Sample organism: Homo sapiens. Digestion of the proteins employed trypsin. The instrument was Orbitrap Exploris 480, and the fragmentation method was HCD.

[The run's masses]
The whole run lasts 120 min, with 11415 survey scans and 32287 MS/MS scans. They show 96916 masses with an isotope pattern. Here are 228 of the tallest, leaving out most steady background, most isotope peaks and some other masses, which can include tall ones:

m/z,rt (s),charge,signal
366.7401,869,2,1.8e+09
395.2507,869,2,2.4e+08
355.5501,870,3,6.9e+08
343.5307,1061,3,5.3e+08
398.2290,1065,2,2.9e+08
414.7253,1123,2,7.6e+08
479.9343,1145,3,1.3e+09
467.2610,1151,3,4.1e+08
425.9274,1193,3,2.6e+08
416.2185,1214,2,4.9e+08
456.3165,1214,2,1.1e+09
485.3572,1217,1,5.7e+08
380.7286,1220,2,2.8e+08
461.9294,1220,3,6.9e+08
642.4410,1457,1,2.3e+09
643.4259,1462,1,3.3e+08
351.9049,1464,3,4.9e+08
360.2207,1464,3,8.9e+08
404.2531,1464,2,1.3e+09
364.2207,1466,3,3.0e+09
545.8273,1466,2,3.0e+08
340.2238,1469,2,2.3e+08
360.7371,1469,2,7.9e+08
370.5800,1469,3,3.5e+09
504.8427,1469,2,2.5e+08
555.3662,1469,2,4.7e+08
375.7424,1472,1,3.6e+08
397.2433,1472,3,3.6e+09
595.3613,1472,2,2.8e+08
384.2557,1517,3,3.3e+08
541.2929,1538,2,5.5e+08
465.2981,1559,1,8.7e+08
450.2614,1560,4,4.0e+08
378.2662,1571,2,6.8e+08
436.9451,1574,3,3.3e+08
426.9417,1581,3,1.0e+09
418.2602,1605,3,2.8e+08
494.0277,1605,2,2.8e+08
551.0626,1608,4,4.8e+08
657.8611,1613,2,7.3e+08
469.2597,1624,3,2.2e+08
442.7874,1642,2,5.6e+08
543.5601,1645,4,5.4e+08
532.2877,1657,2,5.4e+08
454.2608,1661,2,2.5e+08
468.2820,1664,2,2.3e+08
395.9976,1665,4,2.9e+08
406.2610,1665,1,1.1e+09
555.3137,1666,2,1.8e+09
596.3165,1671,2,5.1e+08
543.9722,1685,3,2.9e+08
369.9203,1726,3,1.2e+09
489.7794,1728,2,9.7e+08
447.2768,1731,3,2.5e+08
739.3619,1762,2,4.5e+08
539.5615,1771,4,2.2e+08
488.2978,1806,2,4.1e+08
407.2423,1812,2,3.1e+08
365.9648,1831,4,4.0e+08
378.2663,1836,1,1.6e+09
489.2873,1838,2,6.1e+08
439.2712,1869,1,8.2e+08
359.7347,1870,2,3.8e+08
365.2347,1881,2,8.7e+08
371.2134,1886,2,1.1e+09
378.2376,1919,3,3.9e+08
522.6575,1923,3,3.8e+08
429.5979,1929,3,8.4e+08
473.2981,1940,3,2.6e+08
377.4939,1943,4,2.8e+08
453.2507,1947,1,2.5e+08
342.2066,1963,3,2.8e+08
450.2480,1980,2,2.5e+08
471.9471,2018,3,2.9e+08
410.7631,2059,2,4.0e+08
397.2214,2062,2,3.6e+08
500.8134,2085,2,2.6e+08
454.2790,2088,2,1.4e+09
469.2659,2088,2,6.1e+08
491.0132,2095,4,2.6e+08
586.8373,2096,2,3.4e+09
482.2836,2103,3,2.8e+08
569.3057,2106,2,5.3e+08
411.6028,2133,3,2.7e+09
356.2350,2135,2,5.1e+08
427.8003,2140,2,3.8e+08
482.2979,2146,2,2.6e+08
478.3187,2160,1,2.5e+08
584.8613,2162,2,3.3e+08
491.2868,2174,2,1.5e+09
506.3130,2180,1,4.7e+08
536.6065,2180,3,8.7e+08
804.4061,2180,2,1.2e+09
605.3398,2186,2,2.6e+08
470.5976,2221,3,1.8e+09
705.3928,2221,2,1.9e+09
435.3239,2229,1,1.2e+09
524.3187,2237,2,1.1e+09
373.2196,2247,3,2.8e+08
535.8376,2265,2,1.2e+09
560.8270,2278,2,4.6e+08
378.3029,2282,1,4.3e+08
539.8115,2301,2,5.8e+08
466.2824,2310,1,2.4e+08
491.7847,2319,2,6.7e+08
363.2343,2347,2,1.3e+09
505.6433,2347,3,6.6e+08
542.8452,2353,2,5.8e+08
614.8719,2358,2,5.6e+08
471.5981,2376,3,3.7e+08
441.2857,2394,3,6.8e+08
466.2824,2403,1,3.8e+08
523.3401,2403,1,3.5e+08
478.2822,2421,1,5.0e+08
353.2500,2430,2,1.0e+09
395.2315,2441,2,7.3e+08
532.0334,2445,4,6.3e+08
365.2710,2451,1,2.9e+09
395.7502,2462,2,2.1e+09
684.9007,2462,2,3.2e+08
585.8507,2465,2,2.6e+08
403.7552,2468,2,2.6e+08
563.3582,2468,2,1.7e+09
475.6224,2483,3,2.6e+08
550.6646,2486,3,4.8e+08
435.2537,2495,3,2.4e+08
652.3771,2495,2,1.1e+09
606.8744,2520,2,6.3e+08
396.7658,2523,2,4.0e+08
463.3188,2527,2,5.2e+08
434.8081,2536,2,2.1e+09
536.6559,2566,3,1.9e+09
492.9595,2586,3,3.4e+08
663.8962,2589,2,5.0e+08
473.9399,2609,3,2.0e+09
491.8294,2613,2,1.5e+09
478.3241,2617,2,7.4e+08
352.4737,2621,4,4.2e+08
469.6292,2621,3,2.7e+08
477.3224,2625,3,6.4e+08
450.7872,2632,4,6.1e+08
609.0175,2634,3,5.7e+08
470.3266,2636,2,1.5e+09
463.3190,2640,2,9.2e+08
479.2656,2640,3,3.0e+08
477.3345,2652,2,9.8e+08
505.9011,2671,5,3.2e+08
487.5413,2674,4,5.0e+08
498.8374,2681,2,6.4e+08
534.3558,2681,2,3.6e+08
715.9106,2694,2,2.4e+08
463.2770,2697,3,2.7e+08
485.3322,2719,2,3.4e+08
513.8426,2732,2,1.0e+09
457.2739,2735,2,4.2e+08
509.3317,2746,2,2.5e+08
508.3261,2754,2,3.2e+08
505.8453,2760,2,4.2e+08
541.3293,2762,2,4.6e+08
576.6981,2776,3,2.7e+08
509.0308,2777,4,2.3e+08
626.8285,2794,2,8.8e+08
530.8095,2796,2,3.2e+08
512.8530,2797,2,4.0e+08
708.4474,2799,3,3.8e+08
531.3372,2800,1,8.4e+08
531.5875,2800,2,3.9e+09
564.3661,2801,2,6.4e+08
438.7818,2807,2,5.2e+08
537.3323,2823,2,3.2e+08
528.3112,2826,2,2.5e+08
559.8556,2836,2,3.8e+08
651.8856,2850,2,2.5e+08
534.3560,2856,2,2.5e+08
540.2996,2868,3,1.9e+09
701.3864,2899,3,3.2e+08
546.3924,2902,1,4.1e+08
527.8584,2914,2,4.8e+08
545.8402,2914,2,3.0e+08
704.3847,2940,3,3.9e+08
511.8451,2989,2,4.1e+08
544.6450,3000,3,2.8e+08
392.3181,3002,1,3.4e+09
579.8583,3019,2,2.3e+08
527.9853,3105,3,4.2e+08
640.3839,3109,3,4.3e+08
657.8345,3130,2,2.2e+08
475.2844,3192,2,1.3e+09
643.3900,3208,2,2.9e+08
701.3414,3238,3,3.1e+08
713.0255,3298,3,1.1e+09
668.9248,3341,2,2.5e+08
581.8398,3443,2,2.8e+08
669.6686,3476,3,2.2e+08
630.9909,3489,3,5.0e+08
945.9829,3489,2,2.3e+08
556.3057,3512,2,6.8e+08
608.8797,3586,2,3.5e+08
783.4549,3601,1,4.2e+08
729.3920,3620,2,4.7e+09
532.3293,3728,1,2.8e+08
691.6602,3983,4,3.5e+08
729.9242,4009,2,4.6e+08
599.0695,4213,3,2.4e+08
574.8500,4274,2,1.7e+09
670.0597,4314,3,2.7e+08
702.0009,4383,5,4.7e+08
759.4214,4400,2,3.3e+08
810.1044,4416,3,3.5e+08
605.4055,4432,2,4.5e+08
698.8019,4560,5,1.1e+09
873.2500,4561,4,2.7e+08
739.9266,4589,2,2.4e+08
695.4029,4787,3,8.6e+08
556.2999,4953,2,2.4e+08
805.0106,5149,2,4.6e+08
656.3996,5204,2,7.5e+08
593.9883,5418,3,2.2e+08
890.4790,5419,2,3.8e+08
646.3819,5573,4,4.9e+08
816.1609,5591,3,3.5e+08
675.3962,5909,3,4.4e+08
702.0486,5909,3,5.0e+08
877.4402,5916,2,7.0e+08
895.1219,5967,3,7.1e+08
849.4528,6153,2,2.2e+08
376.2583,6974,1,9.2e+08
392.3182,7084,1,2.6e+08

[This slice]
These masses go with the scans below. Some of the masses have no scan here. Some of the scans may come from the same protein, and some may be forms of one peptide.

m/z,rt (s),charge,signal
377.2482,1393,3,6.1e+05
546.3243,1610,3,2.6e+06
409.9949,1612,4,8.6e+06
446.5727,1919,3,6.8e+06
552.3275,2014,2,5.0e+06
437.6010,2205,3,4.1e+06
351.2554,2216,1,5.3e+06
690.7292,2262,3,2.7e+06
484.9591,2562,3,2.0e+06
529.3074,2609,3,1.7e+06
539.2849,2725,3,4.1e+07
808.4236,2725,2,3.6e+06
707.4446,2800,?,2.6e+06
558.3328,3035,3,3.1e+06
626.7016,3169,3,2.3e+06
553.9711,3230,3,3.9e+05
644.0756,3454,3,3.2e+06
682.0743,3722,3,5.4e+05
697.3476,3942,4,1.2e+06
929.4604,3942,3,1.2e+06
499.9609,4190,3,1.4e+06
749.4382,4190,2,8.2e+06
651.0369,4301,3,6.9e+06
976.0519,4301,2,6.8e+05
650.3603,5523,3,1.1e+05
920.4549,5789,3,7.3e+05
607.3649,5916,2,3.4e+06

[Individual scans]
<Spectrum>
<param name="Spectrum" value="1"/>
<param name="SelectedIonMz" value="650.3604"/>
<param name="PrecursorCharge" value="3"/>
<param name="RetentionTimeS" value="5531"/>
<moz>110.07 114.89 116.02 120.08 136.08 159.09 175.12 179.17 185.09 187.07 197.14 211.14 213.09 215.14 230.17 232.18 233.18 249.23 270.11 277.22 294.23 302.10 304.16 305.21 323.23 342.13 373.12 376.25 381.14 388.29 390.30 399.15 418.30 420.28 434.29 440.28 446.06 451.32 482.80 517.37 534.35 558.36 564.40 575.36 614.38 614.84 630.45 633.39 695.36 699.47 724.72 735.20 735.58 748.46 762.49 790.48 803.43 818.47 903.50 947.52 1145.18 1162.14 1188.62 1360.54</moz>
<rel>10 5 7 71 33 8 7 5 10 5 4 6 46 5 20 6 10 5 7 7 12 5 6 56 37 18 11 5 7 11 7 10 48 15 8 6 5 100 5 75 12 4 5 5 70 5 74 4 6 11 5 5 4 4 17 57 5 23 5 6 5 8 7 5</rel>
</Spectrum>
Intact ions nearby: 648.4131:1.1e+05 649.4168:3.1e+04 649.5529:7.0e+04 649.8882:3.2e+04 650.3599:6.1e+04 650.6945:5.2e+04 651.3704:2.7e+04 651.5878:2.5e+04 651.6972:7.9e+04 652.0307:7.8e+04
First choice: [TMTpro]-LVIC[Carbamidomethyl]PDEGFYK[TMTpro]
Estimated confidence: 0.98
From: NEDD8-conjugating enzyme Ubc12 (UBE2M, P61081)
What each peak is:
mz,ion
120.08,F immonium
136.08,Y immonium
185.09,int. PD-CO
187.07,int. EG
213.09,int. PD
302.10,int. DEG
305.21,tag ion
342.13,int. PDE
373.12,int. C[Carbamidomethyl]PD
390.30,a1
399.15,int. PDEG
418.30,b1
434.29,y1-NH3
451.32,y1
517.37,b2
614.38,y2
630.45,b3
762.49,a4
790.48,b4
818.47,y4
947.52,y5
1188.62,b8

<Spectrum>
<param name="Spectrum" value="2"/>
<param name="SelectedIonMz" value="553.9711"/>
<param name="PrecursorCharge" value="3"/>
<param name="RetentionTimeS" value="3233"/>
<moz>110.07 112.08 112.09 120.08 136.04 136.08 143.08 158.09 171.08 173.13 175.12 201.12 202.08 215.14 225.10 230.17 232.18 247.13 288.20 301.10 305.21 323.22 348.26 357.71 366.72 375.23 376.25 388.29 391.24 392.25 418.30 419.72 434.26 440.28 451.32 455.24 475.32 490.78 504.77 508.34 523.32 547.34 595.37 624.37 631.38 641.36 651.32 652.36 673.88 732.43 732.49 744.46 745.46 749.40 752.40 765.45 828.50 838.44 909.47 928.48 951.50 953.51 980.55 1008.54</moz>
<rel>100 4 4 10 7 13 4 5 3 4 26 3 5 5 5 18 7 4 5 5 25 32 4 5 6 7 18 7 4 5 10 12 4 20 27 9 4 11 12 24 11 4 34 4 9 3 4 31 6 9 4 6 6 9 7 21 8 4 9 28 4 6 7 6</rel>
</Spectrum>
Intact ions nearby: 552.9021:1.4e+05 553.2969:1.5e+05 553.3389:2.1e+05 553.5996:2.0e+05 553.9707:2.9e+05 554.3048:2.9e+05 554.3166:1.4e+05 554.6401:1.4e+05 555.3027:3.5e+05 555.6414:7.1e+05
First choice: [TMTpro]-AFELM[Dioxidation]HSGK[TMTpro]
Estimated confidence: 0.90
From: Alcohol dehydrogenase class-3 (ADH5, P11766)
What each peak is:
mz,ion
110.07,H immonium
120.08,F immonium
225.10,int. HS
301.10,int. M[Dioxidation]H
305.21,tag ion
348.26,a1
357.71,y4-H2O^2
366.72,y4^2
376.25,b1
451.32,y1
504.77,y6^2
508.34,y2
523.32,b2
595.37,y3
624.37,a3
652.36,b3
732.43,y4
765.45,b4
928.48,b5
1008.54,y6

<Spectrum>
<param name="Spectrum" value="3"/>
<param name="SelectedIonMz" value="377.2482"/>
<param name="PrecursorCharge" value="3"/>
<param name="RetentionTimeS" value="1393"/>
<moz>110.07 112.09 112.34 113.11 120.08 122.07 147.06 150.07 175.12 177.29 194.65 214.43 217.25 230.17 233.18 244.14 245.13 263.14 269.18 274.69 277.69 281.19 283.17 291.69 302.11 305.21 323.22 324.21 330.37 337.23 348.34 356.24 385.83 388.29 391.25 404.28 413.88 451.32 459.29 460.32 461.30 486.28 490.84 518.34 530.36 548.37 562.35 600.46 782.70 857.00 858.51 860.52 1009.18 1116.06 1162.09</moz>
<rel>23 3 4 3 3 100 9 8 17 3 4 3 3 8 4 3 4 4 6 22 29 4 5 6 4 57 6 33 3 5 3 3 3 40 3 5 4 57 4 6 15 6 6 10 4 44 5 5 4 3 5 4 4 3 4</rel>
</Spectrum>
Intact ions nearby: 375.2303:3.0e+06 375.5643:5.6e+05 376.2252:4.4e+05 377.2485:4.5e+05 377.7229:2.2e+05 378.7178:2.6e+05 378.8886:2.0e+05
First choice: no confident match

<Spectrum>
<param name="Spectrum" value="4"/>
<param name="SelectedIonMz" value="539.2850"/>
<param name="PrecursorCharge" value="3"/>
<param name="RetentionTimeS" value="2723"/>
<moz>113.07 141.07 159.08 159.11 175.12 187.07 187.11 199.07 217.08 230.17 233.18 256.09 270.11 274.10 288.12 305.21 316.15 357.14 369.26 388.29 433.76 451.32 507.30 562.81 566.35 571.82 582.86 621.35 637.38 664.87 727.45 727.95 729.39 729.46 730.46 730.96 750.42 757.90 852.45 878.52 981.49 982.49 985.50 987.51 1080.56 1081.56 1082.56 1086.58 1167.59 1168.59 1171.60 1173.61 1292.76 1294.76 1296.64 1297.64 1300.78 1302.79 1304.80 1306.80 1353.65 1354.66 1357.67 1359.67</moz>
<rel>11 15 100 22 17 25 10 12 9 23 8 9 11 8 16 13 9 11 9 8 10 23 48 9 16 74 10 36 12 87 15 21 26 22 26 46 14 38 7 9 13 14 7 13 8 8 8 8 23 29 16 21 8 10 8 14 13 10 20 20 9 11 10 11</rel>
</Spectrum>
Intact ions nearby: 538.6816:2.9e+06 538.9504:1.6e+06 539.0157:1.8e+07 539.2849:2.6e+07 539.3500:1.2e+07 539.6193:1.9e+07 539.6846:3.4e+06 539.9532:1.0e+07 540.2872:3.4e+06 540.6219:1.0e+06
First choice: TGESVEFVC[Carbamidomethyl]K[TMTpro]R
Estimated confidence: 0.99
From: Complement factor H (CFH, P08603)
What each peak is:
mz,ion
141.07,b2-H2O
159.08,b2
159.11,int. SV-CO
175.12,y1
187.07,int. GE
187.11,int. SV
199.07,int. ES-H2O
217.08,int. ES
256.09,int. GES-H2O
270.11,b3-H2O
274.10,int. GES
288.12,b3
305.21,tag ion
316.15,int. ESV
357.14,b4-H2O
433.76,y4^2
507.30,y5^2
562.81,y6-H2O^2
571.82,y6^2
621.35,y7^2
664.87,y8^2
729.39,y9^2
750.42,y3-NH3
757.90,y10^2

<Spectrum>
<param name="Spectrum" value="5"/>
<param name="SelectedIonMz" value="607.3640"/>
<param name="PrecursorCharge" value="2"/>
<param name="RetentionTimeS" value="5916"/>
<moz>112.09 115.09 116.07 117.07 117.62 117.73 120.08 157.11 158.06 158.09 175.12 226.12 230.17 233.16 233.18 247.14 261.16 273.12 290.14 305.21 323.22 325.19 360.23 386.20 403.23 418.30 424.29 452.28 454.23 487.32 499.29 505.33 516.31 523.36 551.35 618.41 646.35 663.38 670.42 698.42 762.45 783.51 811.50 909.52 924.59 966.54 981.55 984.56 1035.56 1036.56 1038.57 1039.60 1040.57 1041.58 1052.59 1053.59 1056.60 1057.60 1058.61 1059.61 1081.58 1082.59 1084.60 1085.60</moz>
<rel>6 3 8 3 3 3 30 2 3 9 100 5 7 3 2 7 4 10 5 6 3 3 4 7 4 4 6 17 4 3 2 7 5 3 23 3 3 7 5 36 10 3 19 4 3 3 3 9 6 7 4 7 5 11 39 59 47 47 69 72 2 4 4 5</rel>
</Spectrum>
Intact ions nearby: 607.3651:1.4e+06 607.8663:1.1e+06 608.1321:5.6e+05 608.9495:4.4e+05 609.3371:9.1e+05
First choice: [TMTpro]-FVFLLDR
Estimated confidence: 0.99
From: Protein flightless-1 homolog (FLII, Q13045)
What each peak is:
mz,ion
112.09,R-NH3 immonium
120.08,F immonium
157.11,y1-H2O
158.09,y1-NH3
175.12,y1
273.12,y2-NH3
290.14,y2
305.21,tag ion
360.23,int. VFL
386.20,y3-NH3
403.23,y3
424.29,a1
452.28,b1
499.29,y4-NH3
516.31,y4
523.36,a2
551.35,b2
646.35,y5-NH3
663.38,y5
670.42,a3
698.42,b3
762.45,y6
783.51,a4
811.50,b4
924.59,b5

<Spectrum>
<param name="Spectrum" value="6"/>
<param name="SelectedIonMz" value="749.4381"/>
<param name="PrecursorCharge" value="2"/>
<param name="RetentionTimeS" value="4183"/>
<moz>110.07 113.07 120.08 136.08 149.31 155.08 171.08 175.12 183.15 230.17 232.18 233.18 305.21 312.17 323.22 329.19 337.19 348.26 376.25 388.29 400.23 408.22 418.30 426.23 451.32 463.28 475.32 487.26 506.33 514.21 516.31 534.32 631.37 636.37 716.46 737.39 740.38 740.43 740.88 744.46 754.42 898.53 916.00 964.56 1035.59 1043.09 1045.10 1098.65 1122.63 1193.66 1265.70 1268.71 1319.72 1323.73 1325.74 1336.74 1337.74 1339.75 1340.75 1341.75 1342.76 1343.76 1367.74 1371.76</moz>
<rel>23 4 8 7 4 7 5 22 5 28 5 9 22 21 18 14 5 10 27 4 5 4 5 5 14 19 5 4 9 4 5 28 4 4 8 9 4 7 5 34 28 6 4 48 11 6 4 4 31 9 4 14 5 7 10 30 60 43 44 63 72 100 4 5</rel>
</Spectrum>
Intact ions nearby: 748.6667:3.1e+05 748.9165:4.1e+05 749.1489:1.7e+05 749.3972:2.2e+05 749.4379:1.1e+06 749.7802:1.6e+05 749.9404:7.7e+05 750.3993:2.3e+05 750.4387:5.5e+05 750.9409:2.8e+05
First choice: [TMTpro]-ASAPLPGLSAPGR
Estimated confidence: 0.99
From: Heat shock protein beta-6 (HSPB6, O14558)
What each peak is:
mz,ion
175.12,y1
305.21,tag ion
312.17,y3-NH3
329.19,y3
348.26,a1
376.25,b1
400.23,y4
426.23,int. PGLSA
463.28,b2
487.26,y5
506.33,a3
516.31,b3-H2O
534.32,b3
631.37,b4
716.46,a5
737.39,y8-NH3
740.43,precursor-H2O^2
744.46,b5
754.42,y8
898.53,b7
964.56,y10
1035.59,y11
1098.65,b9
1122.63,y12

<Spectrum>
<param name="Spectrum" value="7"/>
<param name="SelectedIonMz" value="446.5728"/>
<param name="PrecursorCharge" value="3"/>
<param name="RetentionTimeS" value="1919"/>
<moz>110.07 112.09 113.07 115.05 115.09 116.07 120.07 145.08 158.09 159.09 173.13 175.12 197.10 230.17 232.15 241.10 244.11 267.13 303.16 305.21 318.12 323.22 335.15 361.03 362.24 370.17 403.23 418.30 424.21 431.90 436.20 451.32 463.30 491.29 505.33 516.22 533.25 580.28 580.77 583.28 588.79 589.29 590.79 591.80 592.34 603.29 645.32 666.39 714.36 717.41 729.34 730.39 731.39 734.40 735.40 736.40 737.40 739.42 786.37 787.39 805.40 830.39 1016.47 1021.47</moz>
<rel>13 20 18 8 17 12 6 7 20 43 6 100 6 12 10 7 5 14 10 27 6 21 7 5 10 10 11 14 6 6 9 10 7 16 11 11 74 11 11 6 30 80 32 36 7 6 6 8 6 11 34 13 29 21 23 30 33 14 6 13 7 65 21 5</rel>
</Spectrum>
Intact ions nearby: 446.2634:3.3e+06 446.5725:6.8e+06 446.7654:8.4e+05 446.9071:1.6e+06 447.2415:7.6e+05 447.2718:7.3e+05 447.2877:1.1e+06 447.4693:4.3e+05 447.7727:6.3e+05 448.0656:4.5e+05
First choice: [TMTpro]-WTGRPTC[Carbamidomethyl]R
Estimated confidence: 0.99
From: Complement factor H (CFH, P08603)
What each peak is:
mz,ion
112.09,R-NH3 immonium
158.09,y1-NH3
159.09,W immonium
175.12,y1
267.13,y4^2
305.21,tag ion
318.12,y2-NH3
335.15,y2
403.23,b4^2
424.21,y7^2
436.20,y3
463.30,a1
491.29,b1
516.22,y4-NH3
533.25,y4
592.34,b2
729.34,y6-NH3
830.39,y7-NH3

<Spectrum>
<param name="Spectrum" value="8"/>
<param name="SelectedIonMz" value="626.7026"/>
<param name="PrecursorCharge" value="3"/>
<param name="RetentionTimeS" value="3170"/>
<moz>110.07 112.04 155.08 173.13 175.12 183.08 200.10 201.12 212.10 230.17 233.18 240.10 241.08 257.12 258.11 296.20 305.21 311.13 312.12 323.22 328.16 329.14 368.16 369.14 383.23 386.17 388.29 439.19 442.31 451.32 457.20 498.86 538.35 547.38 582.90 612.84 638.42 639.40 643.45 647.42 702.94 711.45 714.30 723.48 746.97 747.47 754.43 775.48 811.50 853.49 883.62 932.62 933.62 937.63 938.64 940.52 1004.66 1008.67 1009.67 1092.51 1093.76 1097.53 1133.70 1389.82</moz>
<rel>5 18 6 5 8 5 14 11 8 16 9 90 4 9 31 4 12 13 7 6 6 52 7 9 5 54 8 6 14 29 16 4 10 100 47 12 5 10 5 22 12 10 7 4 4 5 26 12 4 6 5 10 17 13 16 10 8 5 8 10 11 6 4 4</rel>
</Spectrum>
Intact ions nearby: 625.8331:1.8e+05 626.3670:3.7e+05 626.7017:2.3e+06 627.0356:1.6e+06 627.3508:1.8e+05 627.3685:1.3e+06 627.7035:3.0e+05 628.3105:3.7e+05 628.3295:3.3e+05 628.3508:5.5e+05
First choice: [Acetyl]-SQAGAQEAPIK[TMTpro]K[TMTpro]
Estimated confidence: 0.99
From: Musculoskeletal embryonic nuclear protein 1 (MUSTN1, Q8IVN3)
What each peak is:
mz,ion
200.10,int. QA
240.10,b2-H2O
241.08,b2-NH3
257.12,int. QAG
258.11,b2
305.21,tag ion
311.13,b3-H2O
312.12,b3-NH3
328.16,int. QAGA
329.14,b3
368.16,b4-H2O
369.14,b4-NH3
386.17,b4
439.19,b5-H2O
442.31,y2^2
451.32,y1
457.20,b5
498.86,y3^2
547.38,y4^2
582.90,y5^2
638.42,y6-H2O^2
643.45,int. PIK[TMTpro]
647.42,y6^2
702.94,y7-NH3^2
711.45,y7^2
714.30,b7
746.97,y8^2
747.47,y8^2 M+1
775.48,y9^2
883.62,y2
1093.76,y4

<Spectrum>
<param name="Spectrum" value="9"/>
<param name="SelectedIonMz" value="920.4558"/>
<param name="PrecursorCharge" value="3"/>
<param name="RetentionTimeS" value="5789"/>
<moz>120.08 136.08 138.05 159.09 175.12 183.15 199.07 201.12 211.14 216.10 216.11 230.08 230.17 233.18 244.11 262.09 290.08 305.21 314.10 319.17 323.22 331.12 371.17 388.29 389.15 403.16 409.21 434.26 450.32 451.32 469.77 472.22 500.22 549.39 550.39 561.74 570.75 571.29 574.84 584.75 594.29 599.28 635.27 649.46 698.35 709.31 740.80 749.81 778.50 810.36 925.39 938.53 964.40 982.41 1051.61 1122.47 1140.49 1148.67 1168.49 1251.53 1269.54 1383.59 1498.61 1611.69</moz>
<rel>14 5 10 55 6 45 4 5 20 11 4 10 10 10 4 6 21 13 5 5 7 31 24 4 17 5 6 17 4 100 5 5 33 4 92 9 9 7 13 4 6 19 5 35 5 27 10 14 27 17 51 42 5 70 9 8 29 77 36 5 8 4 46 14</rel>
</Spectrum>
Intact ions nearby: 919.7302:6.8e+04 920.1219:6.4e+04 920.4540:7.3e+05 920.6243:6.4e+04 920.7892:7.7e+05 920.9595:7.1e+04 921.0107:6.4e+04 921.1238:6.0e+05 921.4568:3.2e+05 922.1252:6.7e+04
First choice: [TMTpro]-EC[Carbamidomethyl]DTDGWTNDIPIC[Carbamidomethyl]EVVK[TMTpro]
Estimated confidence: 0.99
From: Complement factor H (CFH, P08603)
What each peak is:
mz,ion
159.09,W immonium
183.15,int. IP-CO
211.14,int. IP
216.10,int. TN
216.11,int. GW-CO
230.08,int. ND
244.11,int. GW
262.09,int. C[Carbamidomethyl]E-CO
290.08,int. C[Carbamidomethyl]E
305.21,tag ion
331.12,int. TND
371.17,int. PIC[Carbamidomethyl]
389.15,int. C[Carbamidomethyl]EV
403.16,int. IC[Carbamidomethyl]E
434.26,b1
451.32,y1
469.77,y5^2
500.22,int. PIC[Carbamidomethyl]E
550.39,y2
574.84,y7^2
594.29,b2
599.28,int. PIC[Carbamidomethyl]EV
649.46,y3
698.35,int. PIC[Carbamidomethyl]EVV
709.31,b3
778.50,y4
810.36,b4
925.39,b5
938.53,y5
964.40,b6-H2O
982.41,b6
1051.61,y6
1140.49,a7
1148.67,y7
1168.49,b7
1251.53,b8-H2O
1269.54,b8
1383.59,b9
1498.61,b10
1611.69,b11

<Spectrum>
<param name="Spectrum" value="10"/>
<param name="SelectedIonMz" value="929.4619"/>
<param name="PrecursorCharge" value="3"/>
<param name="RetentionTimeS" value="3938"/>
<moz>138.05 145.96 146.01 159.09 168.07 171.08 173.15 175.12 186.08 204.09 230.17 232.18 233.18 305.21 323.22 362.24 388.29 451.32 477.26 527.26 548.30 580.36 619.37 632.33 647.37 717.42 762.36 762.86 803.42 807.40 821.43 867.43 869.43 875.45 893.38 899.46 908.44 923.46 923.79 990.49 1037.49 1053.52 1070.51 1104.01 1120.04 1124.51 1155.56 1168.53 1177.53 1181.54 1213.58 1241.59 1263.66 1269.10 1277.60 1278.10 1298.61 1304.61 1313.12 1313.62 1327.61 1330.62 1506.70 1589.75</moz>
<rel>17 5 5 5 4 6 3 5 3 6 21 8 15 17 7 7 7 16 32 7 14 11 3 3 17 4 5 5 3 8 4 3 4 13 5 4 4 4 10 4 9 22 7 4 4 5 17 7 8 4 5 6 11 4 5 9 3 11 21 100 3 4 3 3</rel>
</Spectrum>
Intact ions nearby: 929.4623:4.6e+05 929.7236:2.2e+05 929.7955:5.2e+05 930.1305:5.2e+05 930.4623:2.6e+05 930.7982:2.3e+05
First choice: [TMTpro]-GDAVC[Carbamidomethyl]TESGWRPLPSC[Carbamidomethyl]EEK[TMTpro]
Estimated confidence: 0.99
From: Complement factor H (CFH, P08603)
What each peak is:
mz,ion
159.09,W immonium
305.21,tag ion
362.24,b1
451.32,y1
477.26,b2
527.26,y6^2
548.30,b3
580.36,y2
619.37,a4
632.33,y8^2
647.37,b4
762.36,b11^2
762.86,b11^2 M+1
803.42,y10^2
807.40,b5
867.43,b13^2
869.43,y4
875.45,y12^2
908.44,b6
923.46,precursor-H2O^3
923.79,precursor-NH3^3
990.49,y14^2
1037.49,b7
1053.52,y6
1070.51,y15^2
1104.01,b17^2
1120.04,y16^2
1124.51,b8
1155.56,y17^2
1168.53,b18^2
1181.54,b9
1263.66,y8
1506.70,b11-NH3

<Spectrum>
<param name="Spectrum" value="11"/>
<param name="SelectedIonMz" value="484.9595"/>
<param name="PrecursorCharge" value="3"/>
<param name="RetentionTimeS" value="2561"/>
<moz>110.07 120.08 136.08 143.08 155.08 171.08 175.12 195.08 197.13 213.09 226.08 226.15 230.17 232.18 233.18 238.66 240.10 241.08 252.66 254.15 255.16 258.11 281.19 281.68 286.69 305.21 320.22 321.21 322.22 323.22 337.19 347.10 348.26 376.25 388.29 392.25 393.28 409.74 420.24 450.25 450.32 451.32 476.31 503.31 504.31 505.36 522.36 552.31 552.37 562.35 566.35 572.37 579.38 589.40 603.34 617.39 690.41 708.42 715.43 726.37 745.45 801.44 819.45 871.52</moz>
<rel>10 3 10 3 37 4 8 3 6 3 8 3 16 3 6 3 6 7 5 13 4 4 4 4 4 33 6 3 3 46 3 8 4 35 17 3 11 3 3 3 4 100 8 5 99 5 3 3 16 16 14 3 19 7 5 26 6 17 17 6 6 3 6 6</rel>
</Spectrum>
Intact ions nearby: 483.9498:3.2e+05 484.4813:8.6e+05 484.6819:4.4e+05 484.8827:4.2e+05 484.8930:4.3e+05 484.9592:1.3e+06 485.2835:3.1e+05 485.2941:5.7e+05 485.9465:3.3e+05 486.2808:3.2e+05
First choice: [TMTpro]-AQIQEQK[TMTpro]
Estimated confidence: 0.99
From: Microtubule-actin cross-linking factor 1, isoforms 1/2/3/4/5 (MACF1, Q9UPN3) (or a close relative)
What each peak is:
mz,ion
240.10,int. QE-H2O
258.11,int. QE
281.68,y2-NH3^2
305.21,tag ion
348.26,a1
376.25,b1
409.74,y4-H2O^2
451.32,y1
476.31,a2
504.31,b2
562.35,y2-NH3
579.38,y2
589.40,a3
617.39,b3
690.41,y3-H2O
708.42,y3
745.45,b4
819.45,y4-NH3

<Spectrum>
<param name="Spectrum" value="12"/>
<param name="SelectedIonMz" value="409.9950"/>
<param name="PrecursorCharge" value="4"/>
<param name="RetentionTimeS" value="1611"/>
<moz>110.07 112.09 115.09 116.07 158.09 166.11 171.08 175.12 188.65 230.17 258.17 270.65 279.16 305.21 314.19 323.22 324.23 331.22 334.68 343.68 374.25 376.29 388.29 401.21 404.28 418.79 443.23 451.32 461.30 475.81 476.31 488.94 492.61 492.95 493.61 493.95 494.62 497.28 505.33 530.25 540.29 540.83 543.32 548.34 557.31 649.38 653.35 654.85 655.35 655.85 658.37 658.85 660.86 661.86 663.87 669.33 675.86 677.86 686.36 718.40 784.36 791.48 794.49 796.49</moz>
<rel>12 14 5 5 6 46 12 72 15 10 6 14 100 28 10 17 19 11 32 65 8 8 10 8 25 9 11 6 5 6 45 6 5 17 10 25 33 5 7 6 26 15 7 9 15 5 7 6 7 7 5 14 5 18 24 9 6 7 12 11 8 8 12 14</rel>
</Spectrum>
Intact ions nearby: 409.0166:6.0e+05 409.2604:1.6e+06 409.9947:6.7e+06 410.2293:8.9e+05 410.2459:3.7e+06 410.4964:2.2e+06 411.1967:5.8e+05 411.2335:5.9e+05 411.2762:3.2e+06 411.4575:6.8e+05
First choice: [TMTpro]-VK[TMTpro]DEPQ[Deamidated]RR
Estimated confidence: 0.99
From: High mobility group nucleosome-binding domain-containing protein 4 (HMGN4, O00479) (or a close relative)
What each peak is:
mz,ion
112.09,R-NH3 immonium
158.09,y1-NH3
166.11,y2^2
175.12,y1
270.65,y4-NH3^2
279.16,y4^2
305.21,tag ion
314.19,y2-NH3
331.22,y2
334.68,y5-H2O^2
343.68,y5^2
376.29,a1
404.28,b1
418.79,b2^2
443.23,y3-NH3
476.31,b3^2
540.29,y4-NH3
540.83,b4^2
548.34,int. K[TMTpro]D
557.31,y4
669.33,y5-NH3
686.36,y5
784.36,y6-NH3

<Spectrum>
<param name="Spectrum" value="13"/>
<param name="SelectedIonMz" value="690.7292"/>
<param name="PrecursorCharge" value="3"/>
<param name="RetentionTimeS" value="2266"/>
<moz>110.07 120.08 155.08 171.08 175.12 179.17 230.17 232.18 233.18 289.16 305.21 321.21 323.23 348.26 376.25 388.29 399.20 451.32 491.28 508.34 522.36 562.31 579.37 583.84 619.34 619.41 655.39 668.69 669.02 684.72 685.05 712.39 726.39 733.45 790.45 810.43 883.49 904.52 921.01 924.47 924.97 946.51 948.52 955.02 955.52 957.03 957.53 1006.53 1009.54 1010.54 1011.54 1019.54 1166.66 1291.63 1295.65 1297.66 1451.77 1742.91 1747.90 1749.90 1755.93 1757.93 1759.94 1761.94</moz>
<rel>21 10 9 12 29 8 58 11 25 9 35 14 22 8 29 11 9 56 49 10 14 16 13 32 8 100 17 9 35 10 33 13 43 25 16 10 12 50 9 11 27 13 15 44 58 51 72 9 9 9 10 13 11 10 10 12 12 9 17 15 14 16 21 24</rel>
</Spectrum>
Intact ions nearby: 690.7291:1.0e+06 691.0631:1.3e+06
First choice: [TMTpro]-ADAGK[TMTpro]DGNNPAK[TMTpro]
Estimated confidence: 0.99
From: High mobility group nucleosome-binding domain-containing protein 4 (HMGN4, O00479)
What each peak is:
mz,ion
305.21,tag ion
348.26,a1
376.25,b1
451.32,y1
491.28,b2
522.36,y2
562.31,b3
583.84,b6^2
619.34,b4
619.41,y3
684.72,precursor-H2O^3
685.05,precursor-NH3^3
726.39,b9^2
733.45,y4
790.45,y10^2
810.43,b11^2
904.52,y6
1019.54,y7
1166.66,b6
1451.77,b9

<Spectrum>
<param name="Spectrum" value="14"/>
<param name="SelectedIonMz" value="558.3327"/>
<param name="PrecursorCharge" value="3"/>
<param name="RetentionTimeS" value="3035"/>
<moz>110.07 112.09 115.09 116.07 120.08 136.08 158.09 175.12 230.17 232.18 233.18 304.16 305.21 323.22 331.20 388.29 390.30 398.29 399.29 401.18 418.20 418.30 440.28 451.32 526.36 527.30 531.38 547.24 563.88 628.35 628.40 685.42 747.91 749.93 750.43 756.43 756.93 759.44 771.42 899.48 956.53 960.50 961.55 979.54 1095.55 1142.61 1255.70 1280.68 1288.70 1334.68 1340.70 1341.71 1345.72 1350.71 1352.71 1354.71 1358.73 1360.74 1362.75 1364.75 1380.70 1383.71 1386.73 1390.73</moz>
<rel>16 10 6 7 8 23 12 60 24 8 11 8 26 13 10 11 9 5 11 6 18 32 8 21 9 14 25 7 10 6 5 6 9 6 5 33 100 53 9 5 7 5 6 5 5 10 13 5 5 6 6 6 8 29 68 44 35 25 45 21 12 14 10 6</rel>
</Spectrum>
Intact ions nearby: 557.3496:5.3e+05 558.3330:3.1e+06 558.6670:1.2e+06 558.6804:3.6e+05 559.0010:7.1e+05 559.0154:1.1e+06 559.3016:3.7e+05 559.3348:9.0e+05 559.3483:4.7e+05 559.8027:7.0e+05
First choice: [TMTpro]-IIYK[TMTpro]ENER
Estimated confidence: 0.99
From: Complement factor H (CFH, P08603)
What each peak is:
mz,ion
112.09,R-NH3 immonium
136.08,Y immonium
158.09,y1-NH3
175.12,y1
304.16,y2
305.21,tag ion
390.30,a1
401.18,y3-NH3
418.20,y3
418.30,b1
531.38,b2
547.24,y4
563.88,b4^2
628.35,y7^2
628.40,b5^2
685.42,b6^2
749.93,b7^2
979.54,y5
1142.61,y6
1255.70,y7

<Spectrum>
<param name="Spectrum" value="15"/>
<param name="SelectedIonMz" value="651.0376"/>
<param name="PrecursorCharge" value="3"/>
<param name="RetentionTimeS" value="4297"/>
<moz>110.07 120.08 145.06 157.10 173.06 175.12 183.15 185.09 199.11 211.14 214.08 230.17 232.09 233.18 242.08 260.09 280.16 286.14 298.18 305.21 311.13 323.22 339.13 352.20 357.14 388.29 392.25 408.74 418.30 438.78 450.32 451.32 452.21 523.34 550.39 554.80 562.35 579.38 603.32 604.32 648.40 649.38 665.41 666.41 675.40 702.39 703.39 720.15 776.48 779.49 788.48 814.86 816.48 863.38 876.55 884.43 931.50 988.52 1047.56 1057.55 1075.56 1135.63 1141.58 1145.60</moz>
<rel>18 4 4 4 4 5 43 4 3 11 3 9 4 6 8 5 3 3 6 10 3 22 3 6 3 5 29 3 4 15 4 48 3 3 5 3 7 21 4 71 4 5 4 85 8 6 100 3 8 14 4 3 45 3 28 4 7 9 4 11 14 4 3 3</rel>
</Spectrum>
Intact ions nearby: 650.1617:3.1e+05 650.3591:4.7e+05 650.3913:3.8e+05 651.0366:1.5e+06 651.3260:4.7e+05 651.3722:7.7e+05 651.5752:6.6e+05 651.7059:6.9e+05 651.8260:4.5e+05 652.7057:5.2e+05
First choice: [TMTpro]-SPDVIN[Deamidated]GSPISQK[TMTpro]
Estimated confidence: 0.99
From: Complement factor H (CFH, P08603)
What each peak is:
mz,ion
145.06,int. GS
157.10,int. SP-CO
173.06,int. N[Deamidated]G
183.15,int. PI-CO
185.09,int. SP
211.14,int. PI
242.08,int. N[Deamidated]GS-H2O
260.09,int. N[Deamidated]GS
280.16,int. SPI-H2O
286.14,int. IN[Deamidated]G
298.18,int. SPI
305.21,tag ion
357.14,int. N[Deamidated]GSP
392.25,b1
438.78,y5^2
451.32,y1
562.35,y2-NH3
579.38,y2
604.32,b3
648.40,y3-H2O
649.38,y3-NH3
666.41,y3
675.40,a4
703.39,b4
779.49,y4
788.48,a5
816.48,b5
876.55,y5
931.50,b6
988.52,b7
1047.56,a8
1057.55,b8-H2O
1075.56,b8
1135.63,y8

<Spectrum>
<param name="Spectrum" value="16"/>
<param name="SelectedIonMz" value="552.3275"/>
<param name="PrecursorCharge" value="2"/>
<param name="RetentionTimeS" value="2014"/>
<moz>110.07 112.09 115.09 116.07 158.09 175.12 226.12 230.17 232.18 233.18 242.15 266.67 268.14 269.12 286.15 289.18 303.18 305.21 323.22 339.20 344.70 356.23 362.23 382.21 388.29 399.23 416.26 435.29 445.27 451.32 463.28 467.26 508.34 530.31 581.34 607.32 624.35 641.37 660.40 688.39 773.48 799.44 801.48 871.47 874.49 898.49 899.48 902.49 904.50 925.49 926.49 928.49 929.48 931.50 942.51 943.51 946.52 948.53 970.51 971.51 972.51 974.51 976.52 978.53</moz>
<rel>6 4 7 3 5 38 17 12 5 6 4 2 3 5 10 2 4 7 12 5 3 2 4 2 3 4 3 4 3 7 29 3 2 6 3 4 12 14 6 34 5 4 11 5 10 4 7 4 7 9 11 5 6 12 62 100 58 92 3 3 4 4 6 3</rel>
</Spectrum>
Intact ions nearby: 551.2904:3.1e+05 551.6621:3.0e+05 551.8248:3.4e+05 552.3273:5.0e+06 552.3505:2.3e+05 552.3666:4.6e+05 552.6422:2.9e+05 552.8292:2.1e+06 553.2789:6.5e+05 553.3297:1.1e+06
First choice: [TMTpro]-GTPQIQR
Estimated confidence: 0.95
From: Rho GTPase-activating protein 25 (ARHGAP25, P42331)
What each peak is:
mz,ion
112.09,R-NH3 immonium
158.09,y1-NH3
175.12,y1
286.15,y2-NH3
303.18,y2
305.21,tag ion
339.20,int. PQI
362.23,b1
399.23,y3-NH3
416.26,y3
435.29,a2
445.27,b2-H2O
463.28,b2
467.26,int. PQIQ
624.35,y5-NH3
641.37,y5
660.40,a4
688.39,b4
773.48,a5
801.48,b5

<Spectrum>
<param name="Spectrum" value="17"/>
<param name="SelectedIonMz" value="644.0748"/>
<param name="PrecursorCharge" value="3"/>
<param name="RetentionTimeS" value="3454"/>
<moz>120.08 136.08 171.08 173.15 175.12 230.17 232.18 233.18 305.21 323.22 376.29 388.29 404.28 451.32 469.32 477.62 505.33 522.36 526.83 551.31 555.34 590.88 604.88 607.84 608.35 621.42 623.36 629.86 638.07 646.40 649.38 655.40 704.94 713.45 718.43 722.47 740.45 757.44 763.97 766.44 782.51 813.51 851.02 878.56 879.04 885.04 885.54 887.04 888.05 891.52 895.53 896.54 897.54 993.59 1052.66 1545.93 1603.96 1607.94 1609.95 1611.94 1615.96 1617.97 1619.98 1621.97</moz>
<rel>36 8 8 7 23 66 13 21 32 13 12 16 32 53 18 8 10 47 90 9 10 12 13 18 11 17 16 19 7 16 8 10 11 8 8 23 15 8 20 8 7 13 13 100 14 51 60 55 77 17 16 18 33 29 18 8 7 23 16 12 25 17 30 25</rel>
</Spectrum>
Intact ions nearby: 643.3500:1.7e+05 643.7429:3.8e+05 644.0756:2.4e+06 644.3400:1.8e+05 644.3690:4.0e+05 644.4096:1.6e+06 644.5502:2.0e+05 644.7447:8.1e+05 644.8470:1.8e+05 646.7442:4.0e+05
First choice: [TMTpro]-VTK[TMTpro]DGVTVAK[TMTpro]
Estimated confidence: 0.99
From: 60 kDa heat shock protein, mitochondrial (HSPD1, P10809)
What each peak is:
mz,ion
305.21,tag ion
376.29,a1
404.28,b1
451.32,y1
469.32,b3^2
505.33,b2
522.36,y2
526.83,b4^2
555.34,b5^2
604.88,b6^2
621.42,y3
638.07,precursor-H2O^3
649.38,int. TK[TMTpro]D
655.40,b7^2
704.94,b8^2
713.45,y8^2
722.47,y4
740.45,b9^2
763.97,y9^2
878.56,y6
993.59,y7
1052.66,b4

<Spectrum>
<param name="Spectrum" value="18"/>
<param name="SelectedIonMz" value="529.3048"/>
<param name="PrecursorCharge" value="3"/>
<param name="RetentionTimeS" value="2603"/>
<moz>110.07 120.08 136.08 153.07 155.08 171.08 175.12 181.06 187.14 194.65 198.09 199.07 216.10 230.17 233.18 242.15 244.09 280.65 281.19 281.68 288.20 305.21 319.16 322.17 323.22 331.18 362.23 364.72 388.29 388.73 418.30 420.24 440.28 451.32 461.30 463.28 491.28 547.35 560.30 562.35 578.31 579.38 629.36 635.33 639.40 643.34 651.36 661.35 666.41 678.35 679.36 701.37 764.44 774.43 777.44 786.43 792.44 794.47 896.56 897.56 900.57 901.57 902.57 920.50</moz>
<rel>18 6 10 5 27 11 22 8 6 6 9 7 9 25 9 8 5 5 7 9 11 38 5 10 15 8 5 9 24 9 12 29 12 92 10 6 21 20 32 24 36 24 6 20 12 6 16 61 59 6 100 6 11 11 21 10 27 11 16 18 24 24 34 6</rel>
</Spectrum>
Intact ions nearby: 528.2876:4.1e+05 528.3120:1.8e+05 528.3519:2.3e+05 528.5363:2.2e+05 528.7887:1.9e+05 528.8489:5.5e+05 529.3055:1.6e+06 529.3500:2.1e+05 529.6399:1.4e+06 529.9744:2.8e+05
First choice: [TMTpro]-DASTLQSQK[TMTpro]
Estimated confidence: 0.99
From: High mobility group nucleosome-binding domain-containing protein 4 (HMGN4, O00479)
What each peak is:
mz,ion
198.09,int. QS-H2O
216.10,int. QS
242.15,int. LQ
281.68,y2-NH3^2
305.21,tag ion
388.73,y4-H2O^2
420.24,b1
451.32,y1
463.28,a2
491.28,b2
560.30,b3-H2O
562.35,y2-NH3
578.31,b3
579.38,y2
651.36,a4
661.35,b4-H2O
666.41,y3
679.36,b4
764.44,a5
774.43,b5-H2O
777.44,y4-NH3
792.44,b5
794.47,y4
920.50,b6

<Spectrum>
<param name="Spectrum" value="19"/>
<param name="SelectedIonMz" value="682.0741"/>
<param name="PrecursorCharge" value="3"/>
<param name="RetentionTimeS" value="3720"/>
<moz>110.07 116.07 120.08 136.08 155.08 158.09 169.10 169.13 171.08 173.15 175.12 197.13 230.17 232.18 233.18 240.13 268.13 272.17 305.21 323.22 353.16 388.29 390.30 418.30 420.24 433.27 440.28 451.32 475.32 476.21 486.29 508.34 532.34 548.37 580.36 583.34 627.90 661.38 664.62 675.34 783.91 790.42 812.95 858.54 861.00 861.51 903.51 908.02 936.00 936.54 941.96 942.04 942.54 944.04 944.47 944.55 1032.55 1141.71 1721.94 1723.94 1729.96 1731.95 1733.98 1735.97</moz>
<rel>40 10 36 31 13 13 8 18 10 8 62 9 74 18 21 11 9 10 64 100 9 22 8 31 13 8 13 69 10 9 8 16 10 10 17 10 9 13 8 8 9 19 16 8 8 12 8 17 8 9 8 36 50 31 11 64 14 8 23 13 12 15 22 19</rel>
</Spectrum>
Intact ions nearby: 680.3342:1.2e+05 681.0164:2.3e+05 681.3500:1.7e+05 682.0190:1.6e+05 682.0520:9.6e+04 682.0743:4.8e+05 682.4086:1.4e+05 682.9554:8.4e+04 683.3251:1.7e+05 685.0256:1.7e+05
First choice: [TMTpro]-LNEELEK[TMTpro]EK[TMTpro]
Estimated confidence: 0.99
From: Rho GTPase-activating protein 25 (ARHGAP25, P42331)
What each peak is:
mz,ion
305.21,tag ion
390.30,a1
418.30,b1
451.32,y1
532.34,b2
580.36,y2
627.90,y5^2
661.38,b3
790.42,b4
903.51,b5
1032.55,b6
1141.71,y4

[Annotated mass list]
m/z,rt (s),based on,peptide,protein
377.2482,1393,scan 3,unassigned,-
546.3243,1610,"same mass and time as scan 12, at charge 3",[TMTpro]-VK[TMTpro]DEPQ[Deamidated]RR,HMGN4 (or a close relative)
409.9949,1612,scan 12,[TMTpro]-VK[TMTpro]DEPQ[Deamidated]RR,HMGN4 (or a close relative)
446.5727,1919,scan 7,[TMTpro]-WTGRPTC[Carbamidomethyl]R,CFH
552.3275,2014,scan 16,[TMTpro]-GTPQIQR,ARHGAP25
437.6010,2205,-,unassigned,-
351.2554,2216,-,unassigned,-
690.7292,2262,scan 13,[TMTpro]-ADAGK[TMTpro]DGNNPAK[TMTpro],HMGN4
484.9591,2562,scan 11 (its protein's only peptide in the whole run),[TMTpro]-AQIQEQK[TMTpro],MACF1 (or a close relative) (rests on one peptide)
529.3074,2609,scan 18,[TMTpro]-DASTLQSQK[TMTpro],HMGN4
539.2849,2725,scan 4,TGESVEFVC[Carbamidomethyl]K[TMTpro]R,CFH
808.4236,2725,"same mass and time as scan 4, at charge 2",TGESVEFVC[Carbamidomethyl]K[TMTpro]R,CFH
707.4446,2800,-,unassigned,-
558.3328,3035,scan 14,[TMTpro]-IIYK[TMTpro]ENER,CFH
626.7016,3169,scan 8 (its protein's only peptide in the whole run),[Acetyl]-SQAGAQEAPIK[TMTpro]K[TMTpro],MUSTN1 (rests on one peptide)
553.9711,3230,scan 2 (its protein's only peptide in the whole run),[TMTpro]-AFELM[Dioxidation]HSGK[TMTpro],ADH5 (rests on one peptide)
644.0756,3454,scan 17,[TMTpro]-VTK[TMTpro]DGVTVAK[TMTpro],HSPD1
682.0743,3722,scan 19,[TMTpro]-LNEELEK[TMTpro]EK[TMTpro],ARHGAP25
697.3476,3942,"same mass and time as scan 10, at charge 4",[TMTpro]-GDAVC[Carbamidomethyl]TESGWRPLPSC[Carbamidomethyl]EEK[TMTpro],CFH
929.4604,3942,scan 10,[TMTpro]-GDAVC[Carbamidomethyl]TESGWRPLPSC[Carbamidomethyl]EEK[TMTpro],CFH
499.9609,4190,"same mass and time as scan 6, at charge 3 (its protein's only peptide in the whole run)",[TMTpro]-ASAPLPGLSAPGR,HSPB6 (rests on one peptide)
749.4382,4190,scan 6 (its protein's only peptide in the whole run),[TMTpro]-ASAPLPGLSAPGR,HSPB6 (rests on one peptide)
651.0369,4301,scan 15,[TMTpro]-SPDVIN[Deamidated]GSPISQK[TMTpro],CFH
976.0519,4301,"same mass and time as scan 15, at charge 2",[TMTpro]-SPDVIN[Deamidated]GSPISQK[TMTpro],CFH
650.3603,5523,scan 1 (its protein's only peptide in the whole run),[TMTpro]-LVIC[Carbamidomethyl]PDEGFYK[TMTpro],UBE2M (rests on one peptide)
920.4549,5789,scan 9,[TMTpro]-EC[Carbamidomethyl]DTDGWTNDIPIC[Carbamidomethyl]EVVK[TMTpro],CFH
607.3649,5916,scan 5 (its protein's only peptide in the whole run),[TMTpro]-FVFLLDR,FLII (rests on one peptide)

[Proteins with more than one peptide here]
- Scans 4, 7, 9, 10, 14 and 15: 6 peptides of Complement factor H (CFH, P08603). These scans cover residues 128-145, 212-232, 247-265, 1037-1044 and 1193-1203 of its 1231 residues.
- Scans 12, 13 and 18: 3 peptides of High mobility group nucleosome-binding domain-containing protein 4 (HMGN4, O00479). These scans cover residues 17-24, 60-71 and 74-82 of its 90 residues. 1 of the peptides could also come from a close relative.
- Scans 16 and 19: 2 peptides of Rho GTPase-activating protein 25 (ARHGAP25, P42331). These scans cover residues 334-340 and 592-600 of its 645 residues.